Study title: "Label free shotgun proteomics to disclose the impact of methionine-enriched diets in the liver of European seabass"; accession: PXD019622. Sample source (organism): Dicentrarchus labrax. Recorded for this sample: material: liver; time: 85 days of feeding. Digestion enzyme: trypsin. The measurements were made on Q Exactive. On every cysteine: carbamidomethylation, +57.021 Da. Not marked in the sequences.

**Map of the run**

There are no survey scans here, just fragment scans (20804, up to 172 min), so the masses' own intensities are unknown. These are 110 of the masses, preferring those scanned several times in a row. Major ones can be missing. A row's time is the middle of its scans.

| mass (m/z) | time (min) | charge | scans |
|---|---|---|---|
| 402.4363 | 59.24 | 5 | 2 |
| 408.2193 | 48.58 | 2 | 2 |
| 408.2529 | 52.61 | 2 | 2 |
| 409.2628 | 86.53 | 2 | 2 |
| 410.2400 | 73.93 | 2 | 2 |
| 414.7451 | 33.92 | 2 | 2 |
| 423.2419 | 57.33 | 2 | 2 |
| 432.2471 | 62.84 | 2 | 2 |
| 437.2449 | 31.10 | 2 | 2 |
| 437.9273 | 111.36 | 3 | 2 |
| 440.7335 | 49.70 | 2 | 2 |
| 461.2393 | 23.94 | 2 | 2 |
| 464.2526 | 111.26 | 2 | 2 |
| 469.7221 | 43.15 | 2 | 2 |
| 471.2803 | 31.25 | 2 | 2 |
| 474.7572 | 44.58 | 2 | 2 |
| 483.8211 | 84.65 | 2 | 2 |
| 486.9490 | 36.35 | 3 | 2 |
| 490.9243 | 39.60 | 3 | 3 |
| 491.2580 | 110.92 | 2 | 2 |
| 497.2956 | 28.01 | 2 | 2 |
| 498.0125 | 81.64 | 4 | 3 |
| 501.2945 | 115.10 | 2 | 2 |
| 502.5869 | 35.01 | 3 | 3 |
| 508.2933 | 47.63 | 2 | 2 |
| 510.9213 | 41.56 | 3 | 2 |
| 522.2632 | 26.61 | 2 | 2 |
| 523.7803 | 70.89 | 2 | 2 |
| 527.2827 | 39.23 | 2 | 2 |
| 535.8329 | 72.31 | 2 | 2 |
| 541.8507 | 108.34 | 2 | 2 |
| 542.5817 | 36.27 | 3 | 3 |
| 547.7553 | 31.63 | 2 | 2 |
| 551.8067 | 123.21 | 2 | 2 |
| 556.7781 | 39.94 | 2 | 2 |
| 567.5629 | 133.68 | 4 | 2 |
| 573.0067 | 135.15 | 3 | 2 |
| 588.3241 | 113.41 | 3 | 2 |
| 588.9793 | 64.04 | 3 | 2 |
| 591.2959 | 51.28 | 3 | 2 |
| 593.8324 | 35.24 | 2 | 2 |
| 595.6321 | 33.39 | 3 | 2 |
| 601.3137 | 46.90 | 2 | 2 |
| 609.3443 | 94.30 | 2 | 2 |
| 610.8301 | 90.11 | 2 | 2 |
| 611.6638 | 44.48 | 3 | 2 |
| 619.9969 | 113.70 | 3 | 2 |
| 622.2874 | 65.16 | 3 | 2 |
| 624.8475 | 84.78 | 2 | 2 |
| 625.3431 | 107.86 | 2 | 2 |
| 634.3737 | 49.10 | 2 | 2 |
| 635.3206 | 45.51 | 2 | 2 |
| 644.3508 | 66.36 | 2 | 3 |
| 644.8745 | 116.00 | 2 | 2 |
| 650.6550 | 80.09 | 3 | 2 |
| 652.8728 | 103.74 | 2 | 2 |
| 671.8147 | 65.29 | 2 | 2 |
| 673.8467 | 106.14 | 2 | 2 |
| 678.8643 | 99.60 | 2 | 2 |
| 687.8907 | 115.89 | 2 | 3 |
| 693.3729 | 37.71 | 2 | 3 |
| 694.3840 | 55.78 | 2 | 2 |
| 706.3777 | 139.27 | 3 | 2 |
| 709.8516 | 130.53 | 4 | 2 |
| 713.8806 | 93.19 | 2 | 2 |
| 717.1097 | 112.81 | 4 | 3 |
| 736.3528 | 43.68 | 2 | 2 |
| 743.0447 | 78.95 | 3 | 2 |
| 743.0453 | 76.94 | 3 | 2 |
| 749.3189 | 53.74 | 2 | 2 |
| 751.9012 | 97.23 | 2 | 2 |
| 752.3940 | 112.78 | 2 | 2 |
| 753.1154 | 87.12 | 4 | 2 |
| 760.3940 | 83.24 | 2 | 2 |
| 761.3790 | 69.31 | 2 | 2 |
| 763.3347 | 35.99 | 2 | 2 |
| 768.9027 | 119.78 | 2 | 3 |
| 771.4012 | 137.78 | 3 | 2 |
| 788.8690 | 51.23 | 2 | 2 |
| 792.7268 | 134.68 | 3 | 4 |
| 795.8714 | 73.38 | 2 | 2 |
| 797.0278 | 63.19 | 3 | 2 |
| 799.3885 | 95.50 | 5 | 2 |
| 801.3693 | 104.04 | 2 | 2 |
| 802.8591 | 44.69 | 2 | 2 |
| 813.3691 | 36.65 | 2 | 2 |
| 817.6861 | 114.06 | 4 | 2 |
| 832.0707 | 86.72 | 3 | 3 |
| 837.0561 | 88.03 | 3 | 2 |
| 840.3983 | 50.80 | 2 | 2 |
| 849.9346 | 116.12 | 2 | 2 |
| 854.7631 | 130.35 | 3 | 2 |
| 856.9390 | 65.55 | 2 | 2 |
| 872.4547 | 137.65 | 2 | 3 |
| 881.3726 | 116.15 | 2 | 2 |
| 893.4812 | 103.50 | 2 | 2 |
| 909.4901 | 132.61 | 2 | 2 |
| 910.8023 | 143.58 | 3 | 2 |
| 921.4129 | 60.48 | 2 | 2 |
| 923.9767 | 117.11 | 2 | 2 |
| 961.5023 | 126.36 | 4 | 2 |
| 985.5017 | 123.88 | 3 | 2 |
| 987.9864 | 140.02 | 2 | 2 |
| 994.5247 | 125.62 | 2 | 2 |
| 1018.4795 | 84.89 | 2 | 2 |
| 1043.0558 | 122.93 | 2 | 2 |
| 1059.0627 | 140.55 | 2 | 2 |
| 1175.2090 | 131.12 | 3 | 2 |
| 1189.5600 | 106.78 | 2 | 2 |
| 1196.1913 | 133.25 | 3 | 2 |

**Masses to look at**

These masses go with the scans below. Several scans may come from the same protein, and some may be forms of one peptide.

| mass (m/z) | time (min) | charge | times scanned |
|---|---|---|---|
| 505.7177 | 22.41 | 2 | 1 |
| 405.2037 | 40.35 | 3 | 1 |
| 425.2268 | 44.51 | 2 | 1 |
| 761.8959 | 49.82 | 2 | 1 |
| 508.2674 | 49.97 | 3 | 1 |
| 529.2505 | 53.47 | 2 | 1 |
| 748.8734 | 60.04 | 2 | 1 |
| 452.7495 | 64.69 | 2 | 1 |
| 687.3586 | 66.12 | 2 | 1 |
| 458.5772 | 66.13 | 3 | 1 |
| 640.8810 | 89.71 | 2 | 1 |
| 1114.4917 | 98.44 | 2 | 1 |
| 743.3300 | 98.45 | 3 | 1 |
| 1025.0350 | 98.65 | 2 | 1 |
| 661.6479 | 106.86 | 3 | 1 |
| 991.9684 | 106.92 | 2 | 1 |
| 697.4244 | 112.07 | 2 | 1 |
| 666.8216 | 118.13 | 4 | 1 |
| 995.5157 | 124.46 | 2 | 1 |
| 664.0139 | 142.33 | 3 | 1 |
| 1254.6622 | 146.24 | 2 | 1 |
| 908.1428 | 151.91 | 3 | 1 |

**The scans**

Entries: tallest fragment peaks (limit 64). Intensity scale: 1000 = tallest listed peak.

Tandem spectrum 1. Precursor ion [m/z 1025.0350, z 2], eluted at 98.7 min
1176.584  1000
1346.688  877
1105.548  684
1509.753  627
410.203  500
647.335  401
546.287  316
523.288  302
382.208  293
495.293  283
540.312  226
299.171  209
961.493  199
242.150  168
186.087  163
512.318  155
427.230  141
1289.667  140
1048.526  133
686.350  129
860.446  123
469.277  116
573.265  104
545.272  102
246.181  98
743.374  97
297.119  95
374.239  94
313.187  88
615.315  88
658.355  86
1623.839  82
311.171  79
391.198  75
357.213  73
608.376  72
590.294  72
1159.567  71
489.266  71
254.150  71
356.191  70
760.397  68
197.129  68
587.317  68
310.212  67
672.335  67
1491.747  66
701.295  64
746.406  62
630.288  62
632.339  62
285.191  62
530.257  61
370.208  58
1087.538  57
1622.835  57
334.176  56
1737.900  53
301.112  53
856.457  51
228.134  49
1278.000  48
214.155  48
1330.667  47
Best hit: AGIANLYGIAGSTNVTGDQVK
Conf.: 99%
Alternative assignments: none
Fragment annotation:
246.181 → y2
374.239 → y3
489.266 → y4
546.287 → y5
647.335 → y6
746.406 → y7
860.446 → y8
961.493 → y9
1048.526 → y10
1105.548 → y11
1176.584 → y12
1289.667 → y13
1346.688 → y14
1509.753 → y15
1622.835 → y16
242.150 → b3
313.187 → b4
427.230 → b5
540.312 → b6
760.397 → b8
357.213 → y3-NH3
1087.538 → y11-H2O
1159.567 → y12-NH3
1491.747 → y15-H2O
410.203 → b5-NH3
523.288 → b6-NH3
686.350 → b7-NH3
743.374 → b8-NH3
856.457 → b9-NH3
214.155 → a3
285.191 → a4
512.318 → a6
186.087 → internal AN
228.134 → internal NL
299.171 → internal IAN
301.112 → internal GDQ
334.176 → internal LYG
356.191 → internal GIAN
391.198 → internal NLY
1623.839 → y16 iso1

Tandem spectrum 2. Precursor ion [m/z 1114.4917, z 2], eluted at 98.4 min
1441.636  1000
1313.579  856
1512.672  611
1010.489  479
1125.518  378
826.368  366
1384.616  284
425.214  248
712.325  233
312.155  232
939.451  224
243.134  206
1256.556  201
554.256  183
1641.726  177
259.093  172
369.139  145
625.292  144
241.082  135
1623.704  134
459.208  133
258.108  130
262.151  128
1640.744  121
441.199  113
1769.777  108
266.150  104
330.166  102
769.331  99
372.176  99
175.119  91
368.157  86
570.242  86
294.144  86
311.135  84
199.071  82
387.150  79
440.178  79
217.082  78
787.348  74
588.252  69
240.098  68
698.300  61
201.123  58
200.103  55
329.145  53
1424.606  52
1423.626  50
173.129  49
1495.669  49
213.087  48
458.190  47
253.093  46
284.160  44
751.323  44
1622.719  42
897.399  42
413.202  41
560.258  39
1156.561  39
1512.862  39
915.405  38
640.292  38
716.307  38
Best hit: ESLEEQAGAGMDALNSAEYSR
Conf.: 99%
Alternative assignments: none
Fragment annotation:
175.119 → y1
262.151 → y2
425.214 → y3
554.256 → y4
625.292 → y5
712.325 → y6
826.368 → y7
939.451 → y8
1010.489 → y9
1125.518 → y10
1256.556 → y11
1313.579 → y12
1384.616 → y13
1441.636 → y14
1512.672 → y15
1640.744 → y16
1769.777 → y17
217.082 → b2
330.166 → b3
459.208 → b4
588.252 → b5
716.307 → b6
787.348 → b7
915.405 → b9
1423.626 → y14-H2O
1424.606 → y14-NH3
1622.719 → y16-H2O
1623.704 → y16-NH3
199.071 → b2-H2O
312.155 → b3-H2O
441.199 → b4-H2O
570.242 → b5-H2O
698.300 → b6-H2O
769.331 → b7-H2O
897.399 → b9-H2O
560.258 → a5
173.129 → internal SL-CO
200.103 → internal QA
201.123 → internal SL
240.098 → internal EQ-H2O
241.082 → internal EE-H2O
243.134 → internal LE
258.108 → internal EQ
259.093 → internal EE
311.135 → internal EQA-H2O
329.145 → internal EQA
369.139 → internal EEQ-H2O
372.176 → internal LEE
387.150 → internal EEQ
458.190 → internal EEQA

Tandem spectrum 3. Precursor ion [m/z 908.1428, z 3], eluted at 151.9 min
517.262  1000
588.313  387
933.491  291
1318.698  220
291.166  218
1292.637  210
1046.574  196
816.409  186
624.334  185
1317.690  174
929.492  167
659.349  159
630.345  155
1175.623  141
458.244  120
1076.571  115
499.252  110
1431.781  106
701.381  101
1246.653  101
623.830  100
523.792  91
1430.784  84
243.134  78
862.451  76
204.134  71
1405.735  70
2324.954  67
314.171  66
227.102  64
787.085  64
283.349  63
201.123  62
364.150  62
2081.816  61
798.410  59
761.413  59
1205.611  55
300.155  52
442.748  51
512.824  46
Best hit: RPFVNFTALEAAISEFIDALPESGK
Conf.: 99%
Alternative assignments: none
Fragment annotation:
204.134 → y2
291.166 → y3
517.262 → y5
630.345 → y6
701.381 → y7
816.409 → y8
929.492 → y9
1076.571 → y10
1205.611 → y11
1292.637 → y12
1405.735 → y13
761.413 → b6
862.451 → b7
933.491 → b8
1046.574 → b9
523.792 → b9^2+
1175.623 → b10
588.313 → b10^2+
1246.653 → b11
623.830 → b11^2+
1317.690 → b12
659.349 → b12^2+
1430.784 → b13
499.252 → y5-H2O
458.244 → b8-H2O^2+
201.123 → internal IS
227.102 → internal PE
243.134 → internal LE
300.155 → internal IDA
314.171 → internal ALE
364.150 → internal SEF
1318.698 → b12 iso1
1431.781 → b13 iso1

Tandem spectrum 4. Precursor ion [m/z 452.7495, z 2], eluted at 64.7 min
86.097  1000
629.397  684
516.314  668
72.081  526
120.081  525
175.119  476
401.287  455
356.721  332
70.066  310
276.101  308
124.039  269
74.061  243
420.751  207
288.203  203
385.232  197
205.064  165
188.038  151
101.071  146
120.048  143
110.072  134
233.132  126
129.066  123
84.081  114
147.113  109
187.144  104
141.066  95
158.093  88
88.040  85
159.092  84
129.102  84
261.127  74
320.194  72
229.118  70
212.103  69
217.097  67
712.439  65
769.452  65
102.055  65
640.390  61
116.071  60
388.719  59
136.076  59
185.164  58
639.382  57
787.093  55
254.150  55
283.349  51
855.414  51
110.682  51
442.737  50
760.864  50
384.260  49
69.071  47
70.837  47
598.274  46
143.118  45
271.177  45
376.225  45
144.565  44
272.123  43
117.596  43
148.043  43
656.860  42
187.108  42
Best hit: AGM[+15.9949]LDLLR
Conf.: 99%
Alternative assignments: none
Fragment annotation:
175.119 → y1
288.203 → y2
401.287 → y3
516.314 → y4
629.397 → y5
388.719 → y6^2+
129.066 → b2
276.101 → b3
158.093 → y1-NH3
271.177 → y2-NH3
384.260 → y3-NH3
712.439 → y6-CH4SO
356.721 → y6-CH4SO^2+
769.452 → y7-CH4SO
212.103 → b3-CH4SO
101.071 → a2
420.751 → precursor-CH4SO^2+
205.064 → internal GM[+15.9949]
229.118 → internal LD
233.132 → internal M[+15.9949]L-CO
261.127 → internal M[+15.9949]L
86.097 → imm L/I
88.040 → imm D

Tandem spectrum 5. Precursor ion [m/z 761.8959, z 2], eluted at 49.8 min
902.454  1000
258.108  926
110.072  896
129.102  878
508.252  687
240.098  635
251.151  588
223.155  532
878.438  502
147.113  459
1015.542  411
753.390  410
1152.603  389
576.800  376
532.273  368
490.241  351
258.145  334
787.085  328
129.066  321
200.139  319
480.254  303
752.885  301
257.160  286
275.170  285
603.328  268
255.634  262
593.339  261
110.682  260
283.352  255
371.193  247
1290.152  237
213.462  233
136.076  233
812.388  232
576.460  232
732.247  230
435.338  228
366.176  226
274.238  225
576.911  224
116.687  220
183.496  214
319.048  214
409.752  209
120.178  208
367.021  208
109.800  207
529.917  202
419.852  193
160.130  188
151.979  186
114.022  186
Best hit: EQIHIDAALEQQK
Conf.: 99%
Alternative assignments: none
Fragment annotation:
147.113 → y1
275.170 → y2
532.273 → y4
902.454 → y8
1015.542 → y9
1152.603 → y10
576.800 → y10^2+
258.108 → b2
371.193 → b3
508.252 → b4
878.438 → b8
129.102 → y1-H2O
257.160 → y2-H2O
258.145 → y2-NH3
240.098 → b2-H2O
490.241 → b4-H2O
603.328 → b5-H2O
480.254 → a4
752.885 → precursor-H2O^2+
753.390 → precursor-NH3^2+
223.155 → internal IH-CO
251.151 → internal IH
366.176 → internal HID
110.072 → imm H

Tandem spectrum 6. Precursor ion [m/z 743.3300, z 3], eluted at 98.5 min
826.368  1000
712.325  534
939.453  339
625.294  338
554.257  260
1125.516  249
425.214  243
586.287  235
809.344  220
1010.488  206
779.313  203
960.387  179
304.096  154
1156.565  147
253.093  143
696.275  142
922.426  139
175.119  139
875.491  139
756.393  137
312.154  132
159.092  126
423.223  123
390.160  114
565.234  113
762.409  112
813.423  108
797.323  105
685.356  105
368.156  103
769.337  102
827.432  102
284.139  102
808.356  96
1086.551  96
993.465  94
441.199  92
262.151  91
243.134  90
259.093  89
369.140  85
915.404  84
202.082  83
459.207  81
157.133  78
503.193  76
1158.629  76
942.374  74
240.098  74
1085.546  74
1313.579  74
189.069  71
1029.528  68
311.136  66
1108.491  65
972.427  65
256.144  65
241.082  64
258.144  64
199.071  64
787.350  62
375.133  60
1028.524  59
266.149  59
Same neutral mass as scan 2, in a different charge state and at about the same time. Shared peaks include scan 2's y4, y5, y6, y7, y8, y9, y10 and y12.
Best hit: ESLEEQAGAGMDALNSAEYSR
Conf.: 99%
Alternative assignments: none
Fragment annotation:
175.119 → y1
262.151 → y2
425.214 → y3
554.257 → y4
625.294 → y5
712.325 → y6
826.368 → y7
939.453 → y8
1010.488 → y9
1125.516 → y10
1313.579 → y12
459.207 → b4
787.350 → b7
915.404 → b9
972.427 → b10
808.356 → y7-H2O
809.344 → y7-NH3
922.426 → y8-NH3
993.465 → y9-NH3
1108.491 → y10-NH3
199.071 → b2-H2O
312.154 → b3-H2O
441.199 → b4-H2O
769.337 → b7-H2O
189.069 → internal GM
202.082 → internal NS
241.082 → internal EE-H2O
243.134 → internal LE
259.093 → internal EE
304.096 → internal GMD
375.133 → internal AGMD

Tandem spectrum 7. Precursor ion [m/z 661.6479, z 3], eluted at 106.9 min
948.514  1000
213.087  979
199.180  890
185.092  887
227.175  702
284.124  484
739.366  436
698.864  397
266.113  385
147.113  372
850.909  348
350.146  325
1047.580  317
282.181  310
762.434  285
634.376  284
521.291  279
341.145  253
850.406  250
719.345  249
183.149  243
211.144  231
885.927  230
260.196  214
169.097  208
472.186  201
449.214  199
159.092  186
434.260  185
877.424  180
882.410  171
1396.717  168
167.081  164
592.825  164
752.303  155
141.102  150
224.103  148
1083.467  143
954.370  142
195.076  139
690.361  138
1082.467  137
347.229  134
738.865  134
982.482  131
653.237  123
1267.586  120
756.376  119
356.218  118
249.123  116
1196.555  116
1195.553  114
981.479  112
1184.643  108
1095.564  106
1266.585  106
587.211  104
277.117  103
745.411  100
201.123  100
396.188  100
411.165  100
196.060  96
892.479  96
Best hit: DPAGMDPDHVWQLSSSLK
Conf.: 99%
Alternative assignments: none
Fragment annotation:
147.113 → y1
260.196 → y2
347.229 → y3
434.260 → y4
521.291 → y5
634.376 → y6
762.434 → y7
948.514 → y8
1047.580 → y9
1184.643 → y10
592.825 → y10^2+
1396.717 → y12
698.864 → y12^2+
756.376 → y13^2+
850.406 → y15^2+
885.927 → y16^2+
213.087 → b2
284.124 → b3
341.145 → b4
472.186 → b5
587.211 → b6
745.411 → y7-NH3
195.076 → b2-H2O
266.113 → b3-H2O
185.092 → a2
141.102 → internal PA-CO
169.097 → internal PA
201.123 → internal LS
350.146 → internal PDH
449.214 → internal PDHV
159.092 → imm W
850.909 → y15^2+ iso1

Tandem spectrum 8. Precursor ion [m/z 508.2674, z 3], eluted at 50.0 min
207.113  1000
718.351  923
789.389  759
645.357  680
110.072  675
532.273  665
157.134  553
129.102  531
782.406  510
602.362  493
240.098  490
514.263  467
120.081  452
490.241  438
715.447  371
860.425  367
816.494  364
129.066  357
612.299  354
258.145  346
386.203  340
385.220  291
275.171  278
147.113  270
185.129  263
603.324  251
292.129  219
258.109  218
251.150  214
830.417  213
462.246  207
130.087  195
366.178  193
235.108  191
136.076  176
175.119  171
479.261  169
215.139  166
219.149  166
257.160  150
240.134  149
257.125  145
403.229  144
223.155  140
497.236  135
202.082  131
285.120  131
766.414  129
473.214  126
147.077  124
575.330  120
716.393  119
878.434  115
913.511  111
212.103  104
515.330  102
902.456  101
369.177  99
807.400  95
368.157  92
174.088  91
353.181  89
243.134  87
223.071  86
Same neutral mass as scan 5, in a different charge state and at about the same time. The peaks in common include that scan's b2, b8, y1, y2, y4 and y8.
Best hit: EQIHIDAALEQQK
Conf.: 99%
Alternative assignments: none
Fragment annotation:
147.113 → y1
275.171 → y2
403.229 → y3
532.273 → y4
645.357 → y5
716.393 → y6
902.456 → y8
258.109 → b2
807.400 → b7
878.434 → b8
129.102 → y1-H2O
130.087 → y1-NH3
257.160 → y2-H2O
258.145 → y2-NH3
385.220 → y3-H2O
386.203 → y3-NH3
514.263 → y4-H2O
240.098 → b2-H2O
353.181 → b3-H2O
490.241 → b4-H2O
603.324 → b5-H2O
718.351 → b6-H2O
789.389 → b7-H2O
860.425 → b8-H2O
157.134 → internal AL-CO
185.129 → internal AL
215.139 → internal LE-CO
223.155 → internal IH-CO
243.134 → internal LE
251.150 → internal IH
257.125 → internal QQ
366.178 → internal HID
479.261 → internal IHID
110.072 → imm H

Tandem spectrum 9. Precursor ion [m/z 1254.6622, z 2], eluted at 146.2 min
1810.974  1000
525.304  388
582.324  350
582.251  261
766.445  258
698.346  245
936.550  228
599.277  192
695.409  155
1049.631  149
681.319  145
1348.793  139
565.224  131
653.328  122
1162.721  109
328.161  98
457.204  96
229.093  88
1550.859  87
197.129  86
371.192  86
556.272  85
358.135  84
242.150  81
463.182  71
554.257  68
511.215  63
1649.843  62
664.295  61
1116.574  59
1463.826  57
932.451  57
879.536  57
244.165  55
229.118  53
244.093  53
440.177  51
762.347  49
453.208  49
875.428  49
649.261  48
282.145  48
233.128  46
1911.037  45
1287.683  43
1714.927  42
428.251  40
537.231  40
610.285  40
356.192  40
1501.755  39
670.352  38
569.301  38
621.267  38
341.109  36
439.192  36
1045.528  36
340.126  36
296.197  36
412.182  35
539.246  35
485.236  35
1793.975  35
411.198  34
Best hit: AAVENNVPYSDWLLGLALGPPSPK
Conf.: 99%
Alternative assignments: none
Fragment annotation:
244.165 → y2
428.251 → y4
525.304 → y5
582.324 → y6
695.409 → y7
766.445 → y8
879.536 → y9
936.550 → y10
1049.631 → y11
1162.721 → y12
1348.793 → y13
1463.826 → y14
1550.859 → y15
1810.974 → y17
242.150 → b3
371.192 → b4
485.236 → b5
599.277 → b6
698.346 → b7
582.251 → b6-NH3
681.319 → b7-NH3
670.352 → a7
197.129 → internal VP
229.093 → internal NN
229.118 → internal VE
244.093 → internal EN
282.145 → internal PPS
328.161 → internal NNV
340.126 → internal ENN-H2O
358.135 → internal ENN
457.204 → internal VENN
463.182 → internal PYSD
649.261 → internal PYSDW
762.347 → internal PYSDWL

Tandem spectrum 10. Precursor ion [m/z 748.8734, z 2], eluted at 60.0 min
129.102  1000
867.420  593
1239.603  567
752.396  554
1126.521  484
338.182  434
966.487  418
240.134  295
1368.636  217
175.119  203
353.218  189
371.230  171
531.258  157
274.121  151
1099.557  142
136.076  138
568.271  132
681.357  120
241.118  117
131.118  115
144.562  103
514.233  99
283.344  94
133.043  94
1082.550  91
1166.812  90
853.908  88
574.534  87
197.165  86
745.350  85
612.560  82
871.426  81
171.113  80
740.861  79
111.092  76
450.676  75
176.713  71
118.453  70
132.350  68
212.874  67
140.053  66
Best hit: KELCVDAITEYR
Conf.: 99%
Alternative assignments: none
Fragment annotation:
175.119 → y1
338.182 → y2
568.271 → y4
681.357 → y5
752.396 → y6
867.420 → y7
966.487 → y8
1126.521 → y9
1239.603 → y10
1368.636 → y11
371.230 → b3
531.258 → b4
745.350 → b6
240.134 → b2-H2O
241.118 → b2-NH3
353.218 → b3-H2O
514.233 → b4-NH3
274.121 → internal LC
133.043 → imm C(cam)
136.076 → imm Y

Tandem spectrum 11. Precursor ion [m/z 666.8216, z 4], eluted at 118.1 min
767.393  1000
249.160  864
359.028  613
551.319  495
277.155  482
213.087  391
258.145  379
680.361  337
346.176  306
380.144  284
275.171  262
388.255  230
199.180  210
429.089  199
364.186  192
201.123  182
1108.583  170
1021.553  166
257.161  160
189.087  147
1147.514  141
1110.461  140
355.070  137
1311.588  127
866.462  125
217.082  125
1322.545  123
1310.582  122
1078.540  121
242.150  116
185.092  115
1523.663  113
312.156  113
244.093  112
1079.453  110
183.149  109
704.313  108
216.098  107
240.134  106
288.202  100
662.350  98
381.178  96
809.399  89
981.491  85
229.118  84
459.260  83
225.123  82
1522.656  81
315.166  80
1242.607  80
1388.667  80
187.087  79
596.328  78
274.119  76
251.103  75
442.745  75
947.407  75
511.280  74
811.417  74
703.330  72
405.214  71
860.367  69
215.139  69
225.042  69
Best hit: IYSLNEGYAQHFYPDVSEYLQK
Conf.: 99%
Alternative assignments: none
Fragment annotation:
275.171 → y2
388.255 → y3
551.319 → y4
680.361 → y5
767.393 → y6
866.462 → y7
981.491 → y8
1078.540 → y9
1388.667 → y11
277.155 → b2
364.186 → b3
257.161 → y2-H2O
258.145 → y2-NH3
662.350 → y5-H2O
346.176 → b3-H2O
459.260 → b4-H2O
703.330 → b6-NH3
249.160 → a2
185.092 → internal PD-CO
189.087 → internal SE-CO
201.123 → internal SL
213.087 → internal PD
216.098 → internal NE-CO
217.082 → internal SE
242.150 → internal LQ
244.093 → internal NE
251.103 → internal YS
312.156 → internal PDV
315.166 → internal SLN
380.144 → internal SEY
405.214 → internal YLQ

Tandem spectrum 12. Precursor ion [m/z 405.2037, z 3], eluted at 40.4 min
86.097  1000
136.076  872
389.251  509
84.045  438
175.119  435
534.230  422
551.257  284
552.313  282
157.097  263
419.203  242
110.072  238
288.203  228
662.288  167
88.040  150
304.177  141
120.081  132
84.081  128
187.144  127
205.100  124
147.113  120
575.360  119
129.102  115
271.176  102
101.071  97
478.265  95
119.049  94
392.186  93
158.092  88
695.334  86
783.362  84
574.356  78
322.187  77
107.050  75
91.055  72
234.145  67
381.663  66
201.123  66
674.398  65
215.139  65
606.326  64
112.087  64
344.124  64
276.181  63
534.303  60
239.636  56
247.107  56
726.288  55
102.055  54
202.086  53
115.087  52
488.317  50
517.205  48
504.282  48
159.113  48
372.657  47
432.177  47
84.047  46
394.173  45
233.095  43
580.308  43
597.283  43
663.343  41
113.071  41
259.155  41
Best hit: RFDDQYTLR
Conf.: 99%
Alternative assignments: none
Fragment annotation:
175.119 → y1
288.203 → y2
389.251 → y3
552.313 → y4
304.177 → b2
419.203 → b3
534.230 → b4
662.288 → b5
158.092 → y1-NH3
271.176 → y2-NH3
534.303 → y4-H2O
663.343 → y5-NH3
517.205 → b4-NH3
276.181 → a2
187.144 → internal TL-CO
215.139 → internal TL
84.045 → imm Q-NH3
86.097 → imm L/I
88.040 → imm D
101.071 → imm Q
112.087 → imm R-NH3
120.081 → imm F
136.076 → imm Y

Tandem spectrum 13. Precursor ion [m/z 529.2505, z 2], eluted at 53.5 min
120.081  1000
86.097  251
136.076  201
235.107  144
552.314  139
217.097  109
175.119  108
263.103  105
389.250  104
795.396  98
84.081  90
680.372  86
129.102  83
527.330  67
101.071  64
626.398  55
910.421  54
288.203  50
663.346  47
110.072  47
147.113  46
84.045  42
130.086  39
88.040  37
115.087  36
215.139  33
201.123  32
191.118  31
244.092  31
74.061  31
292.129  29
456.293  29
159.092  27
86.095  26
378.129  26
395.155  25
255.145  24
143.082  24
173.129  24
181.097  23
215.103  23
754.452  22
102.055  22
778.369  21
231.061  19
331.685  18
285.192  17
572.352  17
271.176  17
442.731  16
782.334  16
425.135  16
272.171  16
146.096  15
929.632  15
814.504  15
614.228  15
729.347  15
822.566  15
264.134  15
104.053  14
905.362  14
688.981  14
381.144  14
Compared with scan 12, the neutral mass is about 156.10 Da lighter. Recurring here: that scan's y1, y2, y3 and y4. Moved by the same mass: that scan's b3 to 263.103 (b2 here), b4 to 378.129 (b3 here).
Best hit: FDDQYTLR
Conf.: 99%
Alternative assignments: none
Fragment annotation:
175.119 → y1
288.203 → y2
389.250 → y3
552.314 → y4
680.372 → y5
795.396 → y6
910.421 → y7
263.103 → b2
378.129 → b3
271.176 → y2-NH3
663.346 → y5-NH3
331.685 → y5-H2O^2+
778.369 → y6-NH3
235.107 → a2
215.139 → internal TL
231.061 → internal DD
244.092 → internal DQ
264.134 → internal QY-CO
292.129 → internal QY
74.061 → imm T
84.045 → imm Q-NH3
86.097 → imm L/I
88.040 → imm D
101.071 → imm Q
120.081 → imm F
136.076 → imm Y

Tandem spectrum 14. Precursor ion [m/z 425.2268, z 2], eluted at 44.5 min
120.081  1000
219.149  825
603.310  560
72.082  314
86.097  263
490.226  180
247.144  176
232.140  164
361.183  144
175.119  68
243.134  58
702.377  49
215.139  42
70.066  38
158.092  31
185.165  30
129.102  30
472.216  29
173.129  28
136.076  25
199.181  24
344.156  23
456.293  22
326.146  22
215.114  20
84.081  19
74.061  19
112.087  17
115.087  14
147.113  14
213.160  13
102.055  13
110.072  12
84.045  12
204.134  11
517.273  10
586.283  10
Best hit: FVLEEGR
Conf.: 99%
Alternative assignments: none
Fragment annotation:
175.119 → y1
232.140 → y2
361.183 → y3
490.226 → y4
603.310 → y5
702.377 → y6
247.144 → b2
158.092 → y1-NH3
215.114 → y2-NH3
344.156 → y3-NH3
472.216 → y4-H2O
586.283 → y5-NH3
219.149 → a2
185.165 → internal VL-CO
213.160 → internal VL
215.139 → internal LE-CO
243.134 → internal LE
72.082 → imm V
84.045 → imm E-H2O
86.097 → imm L/I
102.055 → imm E
112.087 → imm R-NH3
120.081 → imm F

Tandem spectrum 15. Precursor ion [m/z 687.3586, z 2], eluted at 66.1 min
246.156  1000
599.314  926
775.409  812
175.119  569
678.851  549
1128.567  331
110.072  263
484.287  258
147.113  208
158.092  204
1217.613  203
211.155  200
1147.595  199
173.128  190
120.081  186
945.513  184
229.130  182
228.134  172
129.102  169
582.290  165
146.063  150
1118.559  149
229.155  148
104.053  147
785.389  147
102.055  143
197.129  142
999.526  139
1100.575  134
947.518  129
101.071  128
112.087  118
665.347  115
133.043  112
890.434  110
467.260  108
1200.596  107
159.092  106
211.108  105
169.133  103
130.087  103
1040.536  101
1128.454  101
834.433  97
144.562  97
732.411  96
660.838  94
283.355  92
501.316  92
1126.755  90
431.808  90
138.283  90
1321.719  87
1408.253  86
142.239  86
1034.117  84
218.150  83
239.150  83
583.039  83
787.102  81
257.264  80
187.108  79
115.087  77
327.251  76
Best hit: RVVEDWLTEAR
Conf.: 90%
Alternative assignments: none
Fragment annotation:
175.119 → y1
246.156 → y2
775.409 → y6
890.434 → y7
1217.613 → y10
484.287 → b4
599.314 → b5
785.389 → b6
999.526 → b8
1128.567 → b9
158.092 → y1-NH3
229.130 → y2-NH3
1200.596 → y10-NH3
239.150 → b2-NH3
467.260 → b4-NH3
582.290 → b5-NH3
327.251 → a3
1100.575 → a9
678.851 → precursor-NH3^2+
102.055 → imm E
112.087 → imm R-NH3
159.092 → imm W

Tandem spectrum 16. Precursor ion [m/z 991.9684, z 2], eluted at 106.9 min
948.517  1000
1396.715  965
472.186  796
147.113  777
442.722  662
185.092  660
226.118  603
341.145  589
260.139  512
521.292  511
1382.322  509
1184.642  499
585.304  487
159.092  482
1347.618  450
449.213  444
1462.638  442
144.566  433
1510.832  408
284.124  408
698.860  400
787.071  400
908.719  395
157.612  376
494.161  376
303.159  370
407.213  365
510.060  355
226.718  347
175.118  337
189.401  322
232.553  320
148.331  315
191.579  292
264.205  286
Same neutral mass as scan 7, at another charge and at about the same time. The peaks in common include that scan's b4, b5, y1, y5, y8, y10, y12 and y12^2+.
Best hit: DPAGMDPDHVWQLSSSLK
Conf.: 90%
Alternative assignments: none
Fragment annotation:
147.113 → y1
521.292 → y5
948.517 → y8
1184.642 → y10
1396.715 → y12
698.860 → y12^2+
284.124 → b3
341.145 → b4
472.186 → b5
1462.638 → b13
185.092 → a2
226.118 → internal PAG
449.213 → internal PDHV
159.092 → imm W

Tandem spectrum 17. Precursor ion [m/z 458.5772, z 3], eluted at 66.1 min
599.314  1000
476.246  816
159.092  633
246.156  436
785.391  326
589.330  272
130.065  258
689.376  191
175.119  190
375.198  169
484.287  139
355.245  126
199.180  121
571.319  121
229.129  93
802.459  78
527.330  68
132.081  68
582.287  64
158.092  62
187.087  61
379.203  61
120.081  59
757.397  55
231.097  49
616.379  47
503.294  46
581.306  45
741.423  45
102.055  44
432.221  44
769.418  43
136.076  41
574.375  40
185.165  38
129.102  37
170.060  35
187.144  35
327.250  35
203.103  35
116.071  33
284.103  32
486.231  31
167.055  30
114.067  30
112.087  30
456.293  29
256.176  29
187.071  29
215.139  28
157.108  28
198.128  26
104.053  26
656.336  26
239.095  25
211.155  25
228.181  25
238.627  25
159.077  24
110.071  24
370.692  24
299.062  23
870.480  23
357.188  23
The same neutral mass as scan 15, at another charge and at about the same time. Shared peaks include that scan's b4, b5, b6, y1 and y2.
Best hit: RVVEDWLTEAR
Conf.: 99%
Alternative assignments: none
Fragment annotation:
175.119 → y1
246.156 → y2
375.198 → y3
476.246 → y4
238.627 → y4^2+
589.330 → y5
256.176 → b2
355.245 → b3
484.287 → b4
599.314 → b5
785.391 → b6
157.108 → y1-H2O
158.092 → y1-NH3
229.129 → y2-NH3
357.188 → y3-H2O
571.319 → y5-H2O
757.397 → y6-H2O
379.203 → y6-H2O^2+
120.081 → b2-NH3^2+
581.306 → b5-H2O
582.287 → b5-NH3
228.181 → a2
327.250 → a3
456.293 → a4
187.144 → internal LT-CO
203.103 → internal TE-CO
215.139 → internal LT
231.097 → internal TE
102.055 → imm E
112.087 → imm R-NH3
159.092 → imm W

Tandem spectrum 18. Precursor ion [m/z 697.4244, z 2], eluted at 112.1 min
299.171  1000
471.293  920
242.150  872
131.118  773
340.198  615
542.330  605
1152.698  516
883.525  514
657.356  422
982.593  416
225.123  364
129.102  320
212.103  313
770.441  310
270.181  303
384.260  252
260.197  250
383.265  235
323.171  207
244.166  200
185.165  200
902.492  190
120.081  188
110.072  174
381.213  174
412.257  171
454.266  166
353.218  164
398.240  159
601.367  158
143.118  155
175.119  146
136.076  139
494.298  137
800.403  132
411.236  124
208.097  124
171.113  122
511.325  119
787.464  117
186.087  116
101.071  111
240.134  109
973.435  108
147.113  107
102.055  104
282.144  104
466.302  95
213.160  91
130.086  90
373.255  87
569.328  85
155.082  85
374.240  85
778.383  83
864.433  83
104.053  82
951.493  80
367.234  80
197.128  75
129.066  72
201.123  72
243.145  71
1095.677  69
Best hit: LQGLVLIDAPNKL
Conf.: 99%
Alternative assignments: none
Fragment annotation:
260.197 → y2
374.240 → y3
471.293 → y4
542.330 → y5
657.356 → y6
770.441 → y7
883.525 → y8
982.593 → y9
1095.677 → y10
1152.698 → y11
242.150 → b2
299.171 → b3
412.257 → b4
511.325 → b5
454.266 → y4-NH3
225.123 → b2-NH3
282.144 → b3-NH3
494.298 → b5-NH3
384.260 → a4
143.118 → internal GL-CO
171.113 → internal GL
185.165 → internal LV-CO
186.087 → internal QG
212.103 → internal PN
213.160 → internal LV
243.145 → internal NK
270.181 → internal GLV
340.198 → internal PNK
383.265 → internal GLVL
398.240 → internal QGLV
411.236 → internal APNK
101.071 → imm Q

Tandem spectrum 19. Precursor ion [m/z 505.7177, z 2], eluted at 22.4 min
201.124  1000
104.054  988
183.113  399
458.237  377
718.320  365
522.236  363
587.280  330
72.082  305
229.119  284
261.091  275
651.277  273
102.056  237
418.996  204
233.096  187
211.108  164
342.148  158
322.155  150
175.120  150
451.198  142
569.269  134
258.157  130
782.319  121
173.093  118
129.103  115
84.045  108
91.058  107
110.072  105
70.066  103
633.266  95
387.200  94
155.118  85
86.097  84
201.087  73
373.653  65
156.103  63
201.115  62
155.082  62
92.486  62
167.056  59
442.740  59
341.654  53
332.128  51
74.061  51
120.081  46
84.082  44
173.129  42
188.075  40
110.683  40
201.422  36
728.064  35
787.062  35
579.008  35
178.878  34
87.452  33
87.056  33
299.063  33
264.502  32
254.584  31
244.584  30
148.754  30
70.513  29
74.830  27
Best hit: EVMEAEM[+15.9949]R
Conf.: 99%
Alternative assignments: none
Fragment annotation:
175.120 → y1
322.155 → y2
451.198 → y3
522.236 → y4
651.277 → y5
782.319 → y6
229.119 → b2
258.157 → y2-CH4SO
387.200 → y3-CH4SO
458.237 → y4-CH4SO
587.280 → y5-CH4SO
633.266 → y5-H2O
718.320 → y6-CH4SO
211.108 → b2-H2O
342.148 → b3-H2O
102.056 → a1
201.124 → a2
173.093 → internal EA-CO
201.087 → internal EA
233.096 → internal ME-CO
261.091 → internal ME
332.128 → internal MEA
72.082 → imm V
84.045 → imm E-H2O
104.054 → imm M

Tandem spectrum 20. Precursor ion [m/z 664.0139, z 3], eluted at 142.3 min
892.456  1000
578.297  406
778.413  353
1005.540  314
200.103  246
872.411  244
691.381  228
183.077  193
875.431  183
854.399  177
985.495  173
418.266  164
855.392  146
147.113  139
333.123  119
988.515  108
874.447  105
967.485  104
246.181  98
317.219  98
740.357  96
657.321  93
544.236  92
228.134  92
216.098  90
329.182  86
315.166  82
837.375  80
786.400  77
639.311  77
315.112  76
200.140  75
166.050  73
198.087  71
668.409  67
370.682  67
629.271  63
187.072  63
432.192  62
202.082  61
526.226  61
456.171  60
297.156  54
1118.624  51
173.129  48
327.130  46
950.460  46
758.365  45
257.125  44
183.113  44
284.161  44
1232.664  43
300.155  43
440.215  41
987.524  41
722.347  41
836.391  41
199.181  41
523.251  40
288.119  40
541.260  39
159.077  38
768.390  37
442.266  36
Best hit: AQGTGELTNLLNSICTAVK
Conf.: 99%
Alternative assignments: none
Fragment annotation:
147.113 → y1
246.181 → y2
317.219 → y3
418.266 → y4
578.297 → y5
691.381 → y6
778.413 → y7
892.456 → y8
1005.540 → y9
1118.624 → y10
1232.664 → y11
200.103 → b2
257.125 → b3
544.236 → b6
657.321 → b7
758.365 → b8
872.411 → b9
985.495 → b10
874.447 → y8-H2O
875.431 → y8-NH3
987.524 → y9-H2O
988.515 → y9-NH3
183.077 → b2-NH3
526.226 → b6-H2O
639.311 → b7-H2O
740.357 → b8-H2O
854.399 → b9-H2O
855.392 → b9-NH3
967.485 → b10-H2O
159.077 → internal GT
187.072 → internal GE
198.087 → internal TN-H2O
200.140 → internal NL-CO
202.082 → internal NS
216.098 → internal TN
228.134 → internal NL
288.119 → internal TGE
297.156 → internal LNS-H2O
300.155 → internal GEL
315.112 → internal CTA-H2O
315.166 → internal LNS
329.182 → internal LTN
333.123 → internal CTA
432.192 → internal CTAV
442.266 → internal LTNL

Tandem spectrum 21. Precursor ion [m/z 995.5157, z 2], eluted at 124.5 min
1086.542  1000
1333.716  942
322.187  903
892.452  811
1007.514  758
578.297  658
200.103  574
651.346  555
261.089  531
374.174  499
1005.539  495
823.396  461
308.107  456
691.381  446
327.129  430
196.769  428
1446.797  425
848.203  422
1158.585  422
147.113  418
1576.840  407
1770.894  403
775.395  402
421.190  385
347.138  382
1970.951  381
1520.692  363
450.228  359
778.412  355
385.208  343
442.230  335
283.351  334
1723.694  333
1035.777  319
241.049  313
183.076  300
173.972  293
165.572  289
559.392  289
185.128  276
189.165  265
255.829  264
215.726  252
Same neutral mass as scan 20, at another charge, but 18 min earlier. Shared peaks include that scan's b2, y1, y5, y6, y7, y8 and y9.
Best hit: AQGTGELTNLLNSICTAVK
Conf.: 99%
Alternative assignments: none
Fragment annotation:
147.113 → y1
578.297 → y5
691.381 → y6
778.412 → y7
892.452 → y8
1005.539 → y9
1333.716 → y12
1446.797 → y13
200.103 → b2
183.076 → b2-NH3

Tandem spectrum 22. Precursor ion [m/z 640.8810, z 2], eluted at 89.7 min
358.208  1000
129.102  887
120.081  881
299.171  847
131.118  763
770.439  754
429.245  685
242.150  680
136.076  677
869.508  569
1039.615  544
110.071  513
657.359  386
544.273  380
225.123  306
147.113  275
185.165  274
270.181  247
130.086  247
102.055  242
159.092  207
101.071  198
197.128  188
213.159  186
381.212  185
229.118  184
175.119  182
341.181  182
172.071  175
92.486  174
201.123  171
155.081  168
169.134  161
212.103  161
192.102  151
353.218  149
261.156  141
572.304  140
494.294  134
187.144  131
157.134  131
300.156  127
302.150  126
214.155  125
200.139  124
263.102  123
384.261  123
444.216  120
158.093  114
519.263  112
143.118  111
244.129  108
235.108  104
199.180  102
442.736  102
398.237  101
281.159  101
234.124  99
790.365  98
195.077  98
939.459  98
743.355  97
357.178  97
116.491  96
Compared with scan 18, this peptide measures about 113.09 Da lighter. The peaks in common include scan 18's b2 and b3. Moved by the same mass: scan 18's y2 to 147.113 (y1 here), y3 to 261.156 (y2 here), y4 to 358.208 (y3 here), y5 to 429.245 (y4 here), y6 to 544.273 (y5 here).
Best hit: LQGLVLIDAPNK
Conf.: 99%
Alternative assignments: none
Fragment annotation:
147.113 → y1
261.156 → y2
358.208 → y3
429.245 → y4
544.273 → y5
657.359 → y6
770.439 → y7
869.508 → y8
1039.615 → y10
242.150 → b2
299.171 → b3
129.102 → y1-H2O
130.086 → y1-NH3
244.129 → y2-NH3
341.181 → y3-NH3
225.123 → b2-NH3
281.159 → b3-H2O
494.294 → b5-NH3
214.155 → a2
185.165 → internal LV-CO
201.123 → internal ID-CO
212.103 → internal PN
213.159 → internal LV
229.118 → internal ID
270.181 → internal GLV
300.156 → internal IDA
398.237 → internal QGLV
101.071 → imm Q

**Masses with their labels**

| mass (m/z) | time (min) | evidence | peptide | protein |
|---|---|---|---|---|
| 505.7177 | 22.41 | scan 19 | EVMEAEM[+15.9949]R | immt |
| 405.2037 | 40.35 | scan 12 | RFDDQYTLR | Signal peptidase complex subunit 2 (A0A8P4KD17) |
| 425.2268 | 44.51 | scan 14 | FVLEEGR | fbp1b |
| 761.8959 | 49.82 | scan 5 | EQIHIDAALEQQK | immt |
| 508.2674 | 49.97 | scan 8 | EQIHIDAALEQQK | immt |
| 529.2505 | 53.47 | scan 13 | FDDQYTLR | Signal peptidase complex subunit 2 (A0A8P4KD17) |
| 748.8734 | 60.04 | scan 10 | KELCVDAITEYR | Histamine N-methyltransferase (A0A8C4NUR8) |
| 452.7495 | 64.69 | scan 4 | AGM[+15.9949]LDLLR | Histamine N-methyltransferase (A0A8C4NUR8) |
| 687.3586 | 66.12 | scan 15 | RVVEDWLTEAR | immt |
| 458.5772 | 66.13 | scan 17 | RVVEDWLTEAR | immt |
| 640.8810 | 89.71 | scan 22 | LQGLVLIDAPNK | PRHOXNB |
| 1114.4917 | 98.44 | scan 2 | ESLEEQAGAGMDALNSAEYSR | PRHOXNB |
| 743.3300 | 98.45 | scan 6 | ESLEEQAGAGMDALNSAEYSR | PRHOXNB |
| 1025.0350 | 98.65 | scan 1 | AGIANLYGIAGSTNVTGDQVK | fbp1b |
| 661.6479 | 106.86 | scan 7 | DPAGMDPDHVWQLSSSLK | Signal peptidase complex subunit 2 (A0A8P4KD17) |
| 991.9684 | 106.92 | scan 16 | DPAGMDPDHVWQLSSSLK | Signal peptidase complex subunit 2 (A0A8P4KD17) |
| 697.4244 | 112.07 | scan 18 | LQGLVLIDAPNKL | PRHOXNB |
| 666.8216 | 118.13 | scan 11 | IYSLNEGYAQHFYPDVSEYLQK | fbp1b |
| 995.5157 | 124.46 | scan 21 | AQGTGELTNLLNSICTAVK | fbp1b |
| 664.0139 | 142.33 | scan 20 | AQGTGELTNLLNSICTAVK | fbp1b |
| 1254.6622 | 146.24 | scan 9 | AAVENNVPYSDWLLGLALGPPSPK | immt |
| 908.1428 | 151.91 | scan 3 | RPFVNFTALEAAISEFIDALPESGK | PRHOXNB |

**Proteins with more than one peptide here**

- Scans 1, 11, 14, 20 and 21: 4 peptides of Fructose-1,6-bisphosphatase 1 (fbp1b, A0A8C4GRA8). These scans cover residues 17-23, 25-43, 52-72 and 209-230 of its 337 residues.
- Scans 2, 3, 6, 18 and 22: 4 peptides of 2-oxo-4-hydroxy-4-carboxy-5-ureidoimidazoline decarboxylase (PRHOXNB, E6ZIS3). These scans cover residues 36-60, 83-103 and 162-174 of its 174 residues.
- Scans 4 and 10: 2 peptides of Histamine N-methyltransferase (LOC127366064, A0A8C4NUR8). These scans cover residues 187-198 and 259-266 of its 290 residues.
- Scans 5, 8, 9, 15, 17 and 19: 4 peptides of MICOS complex subunit MIC60 (immt, A0A8C4DWH4). These scans cover residues 71-94, 438-450, 485-492 and 731-741 of its 768 residues.
- Scans 7, 12, 13 and 16: 3 peptides of Signal peptidase complex subunit 2 (A0A8P4KD17). These scans cover residues 141-167 of its 220 residues.